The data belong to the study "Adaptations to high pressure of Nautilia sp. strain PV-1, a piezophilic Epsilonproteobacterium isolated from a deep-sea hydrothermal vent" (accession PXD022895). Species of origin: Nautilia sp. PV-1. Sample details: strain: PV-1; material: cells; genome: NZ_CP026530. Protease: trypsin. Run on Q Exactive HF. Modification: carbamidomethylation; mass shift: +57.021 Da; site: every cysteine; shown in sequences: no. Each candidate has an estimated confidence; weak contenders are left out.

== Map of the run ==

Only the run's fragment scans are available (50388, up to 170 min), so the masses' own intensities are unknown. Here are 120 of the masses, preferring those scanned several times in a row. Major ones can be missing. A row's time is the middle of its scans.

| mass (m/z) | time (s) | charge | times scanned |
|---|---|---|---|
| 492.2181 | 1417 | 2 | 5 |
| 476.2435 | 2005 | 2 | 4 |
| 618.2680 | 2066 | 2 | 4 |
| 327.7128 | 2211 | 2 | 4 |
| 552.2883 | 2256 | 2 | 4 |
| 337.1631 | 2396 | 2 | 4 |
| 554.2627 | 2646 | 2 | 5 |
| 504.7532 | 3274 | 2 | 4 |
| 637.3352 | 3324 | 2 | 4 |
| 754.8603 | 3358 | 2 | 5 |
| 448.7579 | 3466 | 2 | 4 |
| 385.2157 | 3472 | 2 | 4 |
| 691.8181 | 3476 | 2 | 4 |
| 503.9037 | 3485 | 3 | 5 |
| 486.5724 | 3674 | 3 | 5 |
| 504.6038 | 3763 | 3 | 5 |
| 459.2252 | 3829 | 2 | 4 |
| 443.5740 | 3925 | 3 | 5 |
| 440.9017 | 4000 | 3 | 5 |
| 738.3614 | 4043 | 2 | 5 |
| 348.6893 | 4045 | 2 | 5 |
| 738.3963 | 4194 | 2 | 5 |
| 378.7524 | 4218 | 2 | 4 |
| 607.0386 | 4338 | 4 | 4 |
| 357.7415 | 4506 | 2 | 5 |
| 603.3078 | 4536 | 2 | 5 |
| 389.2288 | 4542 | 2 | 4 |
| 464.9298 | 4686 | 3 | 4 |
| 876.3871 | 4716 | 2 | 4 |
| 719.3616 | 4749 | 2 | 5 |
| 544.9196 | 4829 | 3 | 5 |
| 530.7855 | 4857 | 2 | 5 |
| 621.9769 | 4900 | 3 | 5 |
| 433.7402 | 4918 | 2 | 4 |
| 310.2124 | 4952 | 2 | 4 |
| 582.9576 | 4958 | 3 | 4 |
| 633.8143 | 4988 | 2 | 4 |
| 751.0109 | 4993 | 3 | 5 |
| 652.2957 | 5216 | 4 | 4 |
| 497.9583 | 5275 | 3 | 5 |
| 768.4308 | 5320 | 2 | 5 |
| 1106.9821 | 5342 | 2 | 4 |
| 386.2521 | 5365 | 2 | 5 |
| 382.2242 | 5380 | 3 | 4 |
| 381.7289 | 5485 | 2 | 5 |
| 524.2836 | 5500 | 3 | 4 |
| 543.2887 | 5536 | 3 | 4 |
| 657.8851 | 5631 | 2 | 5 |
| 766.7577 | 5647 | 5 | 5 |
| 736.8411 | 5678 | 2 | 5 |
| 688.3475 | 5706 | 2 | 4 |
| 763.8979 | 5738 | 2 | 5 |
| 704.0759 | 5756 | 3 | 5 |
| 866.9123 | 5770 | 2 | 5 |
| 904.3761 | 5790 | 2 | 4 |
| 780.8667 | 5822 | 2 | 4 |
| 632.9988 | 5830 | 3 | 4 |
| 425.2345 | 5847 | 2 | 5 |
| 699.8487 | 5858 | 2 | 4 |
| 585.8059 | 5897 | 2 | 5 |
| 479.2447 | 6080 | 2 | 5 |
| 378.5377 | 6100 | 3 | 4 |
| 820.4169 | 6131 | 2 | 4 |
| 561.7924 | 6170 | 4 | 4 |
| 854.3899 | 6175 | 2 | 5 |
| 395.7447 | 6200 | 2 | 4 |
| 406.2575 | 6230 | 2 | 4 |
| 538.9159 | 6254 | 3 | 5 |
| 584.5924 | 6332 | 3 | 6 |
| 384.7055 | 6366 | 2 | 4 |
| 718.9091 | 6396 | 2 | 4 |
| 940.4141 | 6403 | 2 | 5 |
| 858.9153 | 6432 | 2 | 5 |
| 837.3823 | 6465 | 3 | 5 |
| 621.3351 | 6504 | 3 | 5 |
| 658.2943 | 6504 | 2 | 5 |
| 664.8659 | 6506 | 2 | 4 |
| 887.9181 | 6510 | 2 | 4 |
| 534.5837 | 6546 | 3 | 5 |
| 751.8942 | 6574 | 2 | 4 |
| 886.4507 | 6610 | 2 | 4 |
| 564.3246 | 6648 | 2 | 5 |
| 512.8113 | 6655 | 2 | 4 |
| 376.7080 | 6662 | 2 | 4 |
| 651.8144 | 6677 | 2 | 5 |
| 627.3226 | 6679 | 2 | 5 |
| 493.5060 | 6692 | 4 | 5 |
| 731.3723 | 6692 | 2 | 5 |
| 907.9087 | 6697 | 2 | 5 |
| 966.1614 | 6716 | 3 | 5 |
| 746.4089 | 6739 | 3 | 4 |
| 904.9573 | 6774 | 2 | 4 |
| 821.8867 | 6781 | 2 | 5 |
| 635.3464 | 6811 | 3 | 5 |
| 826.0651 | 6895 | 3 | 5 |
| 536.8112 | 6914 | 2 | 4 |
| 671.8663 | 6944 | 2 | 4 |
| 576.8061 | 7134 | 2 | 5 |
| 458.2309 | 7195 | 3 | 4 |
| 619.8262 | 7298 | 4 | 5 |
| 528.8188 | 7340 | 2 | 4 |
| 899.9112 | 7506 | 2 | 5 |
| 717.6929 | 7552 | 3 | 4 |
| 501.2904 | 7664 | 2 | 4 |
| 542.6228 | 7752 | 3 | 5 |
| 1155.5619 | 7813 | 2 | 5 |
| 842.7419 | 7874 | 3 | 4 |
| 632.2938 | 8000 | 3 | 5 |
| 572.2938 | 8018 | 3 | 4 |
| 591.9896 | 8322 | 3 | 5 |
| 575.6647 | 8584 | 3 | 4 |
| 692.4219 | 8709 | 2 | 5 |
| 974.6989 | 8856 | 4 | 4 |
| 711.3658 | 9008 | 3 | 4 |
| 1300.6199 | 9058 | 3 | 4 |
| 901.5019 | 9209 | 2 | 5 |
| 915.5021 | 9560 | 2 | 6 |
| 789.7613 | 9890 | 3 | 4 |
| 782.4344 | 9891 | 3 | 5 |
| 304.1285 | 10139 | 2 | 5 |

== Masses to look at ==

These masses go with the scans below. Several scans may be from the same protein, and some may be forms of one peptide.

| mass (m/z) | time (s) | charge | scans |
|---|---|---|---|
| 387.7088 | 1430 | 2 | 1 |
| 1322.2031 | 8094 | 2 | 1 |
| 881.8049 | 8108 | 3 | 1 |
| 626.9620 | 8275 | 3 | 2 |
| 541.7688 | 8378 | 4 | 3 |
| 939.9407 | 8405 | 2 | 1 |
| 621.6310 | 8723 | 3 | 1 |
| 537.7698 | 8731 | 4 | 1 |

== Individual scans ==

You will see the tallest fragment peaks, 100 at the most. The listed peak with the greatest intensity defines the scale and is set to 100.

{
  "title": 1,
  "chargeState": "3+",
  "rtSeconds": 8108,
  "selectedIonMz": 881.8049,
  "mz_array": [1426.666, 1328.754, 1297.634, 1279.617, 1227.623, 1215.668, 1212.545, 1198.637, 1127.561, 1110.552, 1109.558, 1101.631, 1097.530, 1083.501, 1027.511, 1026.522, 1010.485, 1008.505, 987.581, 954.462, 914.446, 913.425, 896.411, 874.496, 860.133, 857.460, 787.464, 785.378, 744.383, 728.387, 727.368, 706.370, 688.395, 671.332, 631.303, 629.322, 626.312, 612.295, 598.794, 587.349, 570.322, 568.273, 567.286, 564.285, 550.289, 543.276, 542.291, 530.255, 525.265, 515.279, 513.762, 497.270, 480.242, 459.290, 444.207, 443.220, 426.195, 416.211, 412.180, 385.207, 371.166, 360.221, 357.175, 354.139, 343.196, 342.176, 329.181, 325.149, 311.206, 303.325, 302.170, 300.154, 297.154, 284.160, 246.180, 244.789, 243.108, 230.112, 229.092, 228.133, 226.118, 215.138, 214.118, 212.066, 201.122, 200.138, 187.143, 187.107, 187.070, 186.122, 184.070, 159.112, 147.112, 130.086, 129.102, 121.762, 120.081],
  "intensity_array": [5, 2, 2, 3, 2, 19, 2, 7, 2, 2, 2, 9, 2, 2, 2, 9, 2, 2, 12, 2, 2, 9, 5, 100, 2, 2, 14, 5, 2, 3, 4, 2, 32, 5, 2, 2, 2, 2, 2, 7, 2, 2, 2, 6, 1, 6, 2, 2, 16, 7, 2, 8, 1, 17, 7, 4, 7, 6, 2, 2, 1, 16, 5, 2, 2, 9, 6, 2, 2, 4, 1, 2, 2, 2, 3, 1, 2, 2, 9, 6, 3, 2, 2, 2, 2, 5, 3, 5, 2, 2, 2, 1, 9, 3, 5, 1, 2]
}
Candidate sequences: {"ADIGSVQNQLVSTIN[+0.9840]NISVTQVNVK with an M+1 precursor": "weak, 45%", "ADIGSVQNQLVSTINNISVTQVNVK with an M+2 precursor": "very weak, 20%", "ADIGSVQNQ[+0.9840]LVSTINNISVTQVNVK with an M+1 precursor": "very weak, 15%", "ADIGSVQN[+0.9840]QLVSTINNISVTQVNVK with an M+1 precursor": "very weak, 5%"}
The 1 Da shift has two readings: isotope or deamidation.
Assigned peaks, taking the likeliest candidate: 874.496 y8 | 688.395 y6 | 459.290 y4 | 360.221 y3 | 525.265 b6-H2O | 787.464 y7 | 987.581 y9 | 913.425 b9 | 1101.631 y10 | 342.176 VQN internal | 147.112 y1 | 1026.522 b10 | 587.349 y5 | 444.207 b5 | 1198.637 y11-H2O | 515.279 a6 | 426.195 b5-H2O | 228.133 VQ internal | 329.181 a4 | 543.276 b6 | 416.211 a5 | 671.332 b7 | 357.175 b4 | 896.411 b9-NH3 | 129.102 y1-H2O | 187.107 SV internal | 200.138 VQ-CO internal | 785.378 b8 | 443.220 TQVN internal | 187.143 TI-CO internal | 246.180 y2 | 130.086 y1-NH3 | 570.322 y5-NH3 | 243.108 QN internal | 343.196 y3-NH3 | 201.122 IS internal | 187.070 b2 | 214.118 VN internal | 300.154 b3 | 1008.505 b10-H2O | 284.160 STI-H2O internal | 230.112 TQ internal | 186.122 VN-CO internal | 215.138 TI internal | 302.170 STI internal | 371.166 QNQ internal | 159.112 SV-CO internal

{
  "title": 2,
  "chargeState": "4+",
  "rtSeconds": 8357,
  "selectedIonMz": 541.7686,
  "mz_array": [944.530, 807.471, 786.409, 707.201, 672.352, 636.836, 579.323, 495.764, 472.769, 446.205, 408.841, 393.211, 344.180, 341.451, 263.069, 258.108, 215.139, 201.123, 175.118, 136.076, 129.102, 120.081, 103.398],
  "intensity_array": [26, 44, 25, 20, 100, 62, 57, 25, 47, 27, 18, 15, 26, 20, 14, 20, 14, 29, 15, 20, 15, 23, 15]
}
Candidate sequences: {"GAM[+15.9949]AVM[+15.9949]DIADAAAHYLDKIR": "strong, 90%"}
Assigned peaks: 672.352 y12^2 | 636.836 y11^2 | 579.323 y10^2 | 472.769 y7^2 | 807.471 y6 | 446.205 b5 | 944.530 y7 | 786.409 y14^2 | 258.108 ADA internal | 136.076 immonium Y | 175.118 y1 | 263.069 M[+15.9949]D internal

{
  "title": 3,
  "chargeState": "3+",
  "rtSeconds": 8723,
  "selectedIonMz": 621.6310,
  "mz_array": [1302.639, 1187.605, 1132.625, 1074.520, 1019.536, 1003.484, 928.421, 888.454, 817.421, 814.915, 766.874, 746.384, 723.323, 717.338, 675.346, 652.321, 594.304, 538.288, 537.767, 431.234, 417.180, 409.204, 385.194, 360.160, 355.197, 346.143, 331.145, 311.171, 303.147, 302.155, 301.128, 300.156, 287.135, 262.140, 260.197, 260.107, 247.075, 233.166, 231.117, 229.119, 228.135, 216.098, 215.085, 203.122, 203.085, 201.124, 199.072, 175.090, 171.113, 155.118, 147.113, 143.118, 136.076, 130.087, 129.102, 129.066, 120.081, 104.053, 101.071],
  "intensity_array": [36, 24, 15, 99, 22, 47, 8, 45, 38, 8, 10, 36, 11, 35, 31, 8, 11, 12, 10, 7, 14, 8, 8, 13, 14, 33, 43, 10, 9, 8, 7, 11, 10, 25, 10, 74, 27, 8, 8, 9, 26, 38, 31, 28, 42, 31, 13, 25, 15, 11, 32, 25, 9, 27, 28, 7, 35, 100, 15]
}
Candidate sequences: {"GAMAVMDIADAAAHYLDK": "very strong, 99%"}
Assigned peaks: 104.053 immonium M | 1074.520 y10 | 260.107 b3 | 1003.484 y9 | 888.454 y8 | 331.145 b4 | 203.085 AM internal | 817.421 y7 | 746.384 y6 | 1302.639 y12 | 717.338 y13^2 | 346.143 VMD internal | 147.113 y1 | 675.346 y5 | 201.124 DI-CO internal | 129.102 y1-H2O | 203.122 VM-CO internal | 247.075 MD internal | 130.087 y1-NH3 | 143.118 AV-CO internal | 175.090 AM-CO internal | 262.140 y2 | 1187.605 y11 | 171.113 AV internal | 101.071 a2 | 417.180 AVMD internal | 360.160 MDI internal | 538.288 y4 | 300.156 DIA internal | 594.304 y11^2 | 537.767 y10^2 | 766.874 y14^2 | 229.119 DI internal | 303.147 a4 | 136.076 immonium Y | 302.155 MAV internal | 231.117 VM internal | 301.128 HY internal | 129.066 b2

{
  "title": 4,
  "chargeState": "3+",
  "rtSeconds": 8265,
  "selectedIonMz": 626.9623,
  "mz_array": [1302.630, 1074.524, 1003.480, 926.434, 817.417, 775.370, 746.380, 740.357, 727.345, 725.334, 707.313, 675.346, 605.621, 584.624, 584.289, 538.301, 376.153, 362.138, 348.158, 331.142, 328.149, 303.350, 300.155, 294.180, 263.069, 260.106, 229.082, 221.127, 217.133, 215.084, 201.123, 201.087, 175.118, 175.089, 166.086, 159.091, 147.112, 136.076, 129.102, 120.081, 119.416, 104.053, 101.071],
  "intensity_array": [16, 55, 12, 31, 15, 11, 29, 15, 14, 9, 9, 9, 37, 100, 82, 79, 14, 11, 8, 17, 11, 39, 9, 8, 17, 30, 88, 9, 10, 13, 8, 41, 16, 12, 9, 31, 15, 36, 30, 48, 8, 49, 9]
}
Relative to scan 3, this peptide measures about 15.99 Da heavier. The peaks in common include scan 3's b4, y1, y5, y6, y7, y9, y10 and y12. Shifted by that mass, divided by the ion's charge: that scan's y13^2 to 725.334.
Candidate sequences: {"GAMAVM[+15.9949]DIADAAAHYLDK": "very strong, 99%"}
Assigned peaks: 1074.524 y10 | 104.053 immonium M | 136.076 immonium Y | 129.102 y1-H2O | 260.106 b3 | 746.380 y6 | 331.142 b4 | 1302.630 y12 | 147.112 y1 | 817.417 y7 | 376.153 M[+15.9949]DI internal | 1003.480 y9 | 362.138 VM[+15.9949]D internal | 725.334 y13^2 | 675.346 y5 | 101.071 a2 | 300.155 DIA internal

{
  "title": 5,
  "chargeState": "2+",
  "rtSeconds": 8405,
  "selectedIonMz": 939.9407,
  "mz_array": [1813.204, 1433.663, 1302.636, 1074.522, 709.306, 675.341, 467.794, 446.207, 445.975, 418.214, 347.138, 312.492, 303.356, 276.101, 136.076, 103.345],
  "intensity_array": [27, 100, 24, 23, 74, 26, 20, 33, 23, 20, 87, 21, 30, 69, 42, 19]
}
Same neutral mass as scan 4, at another charge, but 2 min later. A modification may sit on another residue here, which would move the fragments between the two sites. Shared peaks include scan 4's y5, y10 and y12.
Candidate sequences: {"GAM[+15.9949]AVMDIADAAAHYLDK": "strong, 90%"}
Assigned peaks: 1433.663 y13 | 347.138 b4 | 276.101 b3 | 136.076 immonium Y | 446.207 b5 | 675.341 y5 | 1302.636 y12 | 1074.522 y10 | 418.214 a5

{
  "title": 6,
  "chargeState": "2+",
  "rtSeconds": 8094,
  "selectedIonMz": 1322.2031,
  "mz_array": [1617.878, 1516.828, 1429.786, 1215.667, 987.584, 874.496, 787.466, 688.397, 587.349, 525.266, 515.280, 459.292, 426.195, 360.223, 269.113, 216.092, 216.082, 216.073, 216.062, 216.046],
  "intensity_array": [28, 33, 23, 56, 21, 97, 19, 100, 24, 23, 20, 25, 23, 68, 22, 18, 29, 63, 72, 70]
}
Candidate sequences: {"ADIGSVQN[+0.9840]QLVSTINNISVTQVNVK with an M+1 precursor": "weak, 60%", "ADIGSVQNQ[+0.9840]LVSTINNISVTQVNVK with an M+1 precursor": "very weak, 15%", "ADIGSVQ[+0.9840]NQLVSTINNISVTQVNVK with an M+1 precursor": "very weak, 10%"}
Assigned peaks, taking the likeliest candidate: 688.397 y6 | 874.496 y8 | 360.223 y3 | 1215.667 y11 | 1516.828 y14 | 459.292 y4 | 587.349 y5 | 1429.786 y13 | 525.266 b6-H2O | 426.195 b5-H2O | 987.584 y9 | 787.466 y7

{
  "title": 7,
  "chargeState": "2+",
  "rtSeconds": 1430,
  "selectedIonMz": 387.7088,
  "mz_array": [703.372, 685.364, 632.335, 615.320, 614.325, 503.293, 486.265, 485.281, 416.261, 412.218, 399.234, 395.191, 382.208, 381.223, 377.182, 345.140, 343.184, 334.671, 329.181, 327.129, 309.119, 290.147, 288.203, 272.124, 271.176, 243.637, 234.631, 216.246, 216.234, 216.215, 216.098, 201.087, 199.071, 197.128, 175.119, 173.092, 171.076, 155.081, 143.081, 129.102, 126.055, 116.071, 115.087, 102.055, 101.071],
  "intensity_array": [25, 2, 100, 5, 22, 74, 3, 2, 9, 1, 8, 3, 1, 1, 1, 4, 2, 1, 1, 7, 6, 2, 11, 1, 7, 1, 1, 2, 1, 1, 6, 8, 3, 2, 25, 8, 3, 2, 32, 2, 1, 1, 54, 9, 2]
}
Candidate sequences: {"AAESQIR": "very strong, 99%"}
Assigned peaks: 632.335 y5 | 503.293 y4 | 115.087 a2 | 143.081 b2 | 703.372 y6 | 175.119 y1 | 614.325 y5-H2O | 288.203 y2 | 102.055 immonium E | 416.261 y3 | 173.092 AE-CO internal | 399.234 y3-NH3 | 201.087 AE internal | 271.176 y2-NH3 | 327.129 ESQ-H2O internal | 216.098 SQ internal | 345.140 ESQ internal | 486.265 y4-NH3 | 101.071 immonium Q | 685.364 y6-H2O | 485.281 y4-H2O | 343.184 y6-H2O^2 | 272.124 b3 | 243.637 y4-NH3^2 | 329.181 SQI internal

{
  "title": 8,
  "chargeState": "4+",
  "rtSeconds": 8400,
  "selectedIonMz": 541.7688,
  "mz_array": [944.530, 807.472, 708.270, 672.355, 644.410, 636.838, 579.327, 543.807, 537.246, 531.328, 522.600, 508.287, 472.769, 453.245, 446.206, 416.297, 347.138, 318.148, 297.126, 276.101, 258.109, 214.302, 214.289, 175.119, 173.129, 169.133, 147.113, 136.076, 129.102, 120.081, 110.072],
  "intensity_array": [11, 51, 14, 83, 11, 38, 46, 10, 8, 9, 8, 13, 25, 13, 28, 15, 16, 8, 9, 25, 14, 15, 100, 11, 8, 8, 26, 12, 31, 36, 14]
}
Same precursor as scan 2. The peaks in common include that scan's b5, y1, y6, y7, y7^2, y10^2, y11^2 and y12^2.
Candidate sequences: {"GAM[+15.9949]AVM[+15.9949]DIADAAAHYLDKIR": "very strong, 99%"}
Assigned peaks: 672.355 y12^2 | 807.472 y6 | 579.327 y10^2 | 636.838 y11^2 | 446.206 b5 | 472.769 y7^2 | 276.101 b3 | 347.138 b4 | 416.297 y3 | 258.109 ADA internal | 110.072 immonium H | 708.270 b7 | 508.287 y8^2 | 136.076 immonium Y | 644.410 y5 | 944.530 y7 | 175.119 y1 | 543.807 y9^2 | 531.328 y4 | 318.148 M[+15.9949]AV internal

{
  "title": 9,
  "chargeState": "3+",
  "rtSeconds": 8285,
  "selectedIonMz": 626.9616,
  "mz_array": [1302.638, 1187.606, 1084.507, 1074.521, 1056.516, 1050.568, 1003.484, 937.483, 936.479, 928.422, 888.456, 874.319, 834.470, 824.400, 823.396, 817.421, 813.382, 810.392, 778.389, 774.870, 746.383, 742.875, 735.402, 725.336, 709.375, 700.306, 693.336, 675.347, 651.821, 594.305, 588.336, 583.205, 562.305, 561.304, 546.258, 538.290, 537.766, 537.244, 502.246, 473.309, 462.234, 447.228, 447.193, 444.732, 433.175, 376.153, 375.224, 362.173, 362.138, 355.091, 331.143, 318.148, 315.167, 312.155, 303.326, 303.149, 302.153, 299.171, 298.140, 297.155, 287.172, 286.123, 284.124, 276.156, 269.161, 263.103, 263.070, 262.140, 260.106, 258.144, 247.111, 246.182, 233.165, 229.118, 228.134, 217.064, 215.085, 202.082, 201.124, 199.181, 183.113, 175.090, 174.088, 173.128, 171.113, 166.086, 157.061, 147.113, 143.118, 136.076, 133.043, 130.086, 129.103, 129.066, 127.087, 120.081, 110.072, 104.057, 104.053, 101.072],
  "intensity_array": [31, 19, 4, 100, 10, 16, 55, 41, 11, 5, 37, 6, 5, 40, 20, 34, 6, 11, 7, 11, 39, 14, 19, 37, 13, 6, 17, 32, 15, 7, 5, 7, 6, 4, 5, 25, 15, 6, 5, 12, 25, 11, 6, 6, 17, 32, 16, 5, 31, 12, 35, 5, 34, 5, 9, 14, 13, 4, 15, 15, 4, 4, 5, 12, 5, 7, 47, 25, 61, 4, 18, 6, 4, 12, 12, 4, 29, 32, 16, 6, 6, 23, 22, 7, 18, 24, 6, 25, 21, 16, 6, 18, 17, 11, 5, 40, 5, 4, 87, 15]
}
Same precursor as scan 4 and at about the same time. The peaks in common include that scan's y1, y5, y6, y7, y9, y10, y12 and y13^2.
Candidate sequences: {"GAMAVM[+15.9949]DIADAAAHYLDK": "very strong, 99%"}
Assigned peaks: 1074.521 y10 | 104.053 immonium M | 260.106 b3 | 1003.484 y9 | 263.070 M[+15.9949]D internal | 746.383 y6 | 888.456 y8 | 725.336 y13^2 | 331.143 b4 | 817.421 y7 | 376.153 M[+15.9949]DI internal | 675.347 y5 | 1302.638 y12 | 362.138 VM[+15.9949]D internal | 262.140 y2 | 147.113 y1 | 538.290 y4 | 143.118 AV-CO internal | 1187.606 y11 | 130.086 y1-NH3 | 171.113 AV internal | 247.111 VM[+15.9949] internal | 693.336 y13-CH4SO^2 | 129.103 y1-H2O | 433.175 AVM[+15.9949]D internal | 375.224 y3 | 201.124 DI-CO internal | 136.076 immonium Y | 101.072 a2 | 537.766 y10^2 | 651.821 y12^2 | 303.149 a4 | 742.875 y14-CH4SO^2 | 302.153 MAV internal | 229.118 DI internal | 774.870 y14^2 | 810.392 y15^2 | 129.066 b2 | 1056.516 y10-H2O | 778.389 y15-CH4SO^2 | 594.305 y11^2 | 444.732 y8^2 | 447.193 M[+15.9949]DIA internal | 318.148 AVM[+15.9949] internal | 110.072 immonium H | 502.246 y9^2

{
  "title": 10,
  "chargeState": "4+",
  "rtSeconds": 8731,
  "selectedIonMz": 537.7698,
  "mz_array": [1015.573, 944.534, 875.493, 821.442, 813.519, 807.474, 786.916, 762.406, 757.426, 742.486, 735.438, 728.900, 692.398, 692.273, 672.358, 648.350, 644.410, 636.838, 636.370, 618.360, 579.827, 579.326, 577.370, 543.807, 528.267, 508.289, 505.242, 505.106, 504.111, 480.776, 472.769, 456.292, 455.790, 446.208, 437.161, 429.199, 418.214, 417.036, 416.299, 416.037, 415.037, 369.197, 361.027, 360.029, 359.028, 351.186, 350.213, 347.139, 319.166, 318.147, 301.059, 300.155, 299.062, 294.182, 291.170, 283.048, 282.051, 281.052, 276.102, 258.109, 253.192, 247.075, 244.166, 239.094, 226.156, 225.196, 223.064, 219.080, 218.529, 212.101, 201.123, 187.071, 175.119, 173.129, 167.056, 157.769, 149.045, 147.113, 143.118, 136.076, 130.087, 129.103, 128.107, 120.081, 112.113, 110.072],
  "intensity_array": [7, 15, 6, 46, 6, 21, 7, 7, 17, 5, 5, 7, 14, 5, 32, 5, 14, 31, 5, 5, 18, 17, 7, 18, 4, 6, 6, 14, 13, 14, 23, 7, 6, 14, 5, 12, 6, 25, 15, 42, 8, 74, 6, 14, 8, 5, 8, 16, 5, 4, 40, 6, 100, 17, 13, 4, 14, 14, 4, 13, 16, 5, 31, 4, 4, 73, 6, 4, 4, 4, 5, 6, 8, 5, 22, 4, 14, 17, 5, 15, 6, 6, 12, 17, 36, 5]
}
Against scan 2, this peptide measures about 16.00 Da lighter. The peaks in common include scan 2's b5, y1, y6, y7, y7^2, y10^2, y11^2 and y12^2.
Candidate sequences: {"GAM[+15.9949]AVMDIADAAAHYLDKIR": "very strong, 99%"}
Assigned peaks: 672.358 y12^2 | 636.838 y11^2 | 472.769 y7^2 | 807.474 y6 | 543.807 y9^2 | 579.827 y10^2 iso1 | 579.326 y10^2 | 347.139 b4 | 944.534 y7 | 416.299 y3 | 136.076 immonium Y | 644.410 y5 | 446.208 b5 | 258.109 ADA internal | 175.119 y1 | 1015.573 y8 | 728.900 y13^2 | 300.155 DIA internal | 418.214 a5 | 508.289 y8^2 | 692.273 b7 | 110.072 immonium H | 318.147 M[+15.9949]AV internal | 276.102 b3

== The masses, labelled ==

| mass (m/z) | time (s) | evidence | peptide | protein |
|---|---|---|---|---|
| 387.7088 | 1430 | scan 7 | AAESQIR | Flagellin (B9L6L0) |
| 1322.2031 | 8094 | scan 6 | ADIGSVQN[+0.9840]QLVSTINNISVTQVNVK with an M+1 precursor (uncertain) | Flagellin (B9L6L0) |
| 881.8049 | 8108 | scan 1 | ADIGSVQNQLVSTIN[+0.9840]NISVTQVNVK with an M+1 precursor (uncertain) | Flagellin (B9L6L0) |
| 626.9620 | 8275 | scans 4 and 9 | GAMAVM[+15.9949]DIADAAAHYLDK | Flagellin (B9L6L0) |
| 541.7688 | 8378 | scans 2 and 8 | GAM[+15.9949]AVM[+15.9949]DIADAAAHYLDKIR | Flagellin (B9L6L0) |
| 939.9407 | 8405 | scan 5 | GAM[+15.9949]AVMDIADAAAHYLDK | Flagellin (B9L6L0) |
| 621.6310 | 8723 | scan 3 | GAMAVMDIADAAAHYLDK | Flagellin (B9L6L0) |
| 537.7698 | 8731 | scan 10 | GAM[+15.9949]AVMDIADAAAHYLDKIR | Flagellin (B9L6L0) |

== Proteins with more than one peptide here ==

- Scans 1, 2, 3, 4, 5, 6, 7, 8, 9 and 10: 4 peptides of Flagellin (NAMH_1611, B9L6L0, Nautilia profundicola). These scans cover residues 402-453 of its 493 residues.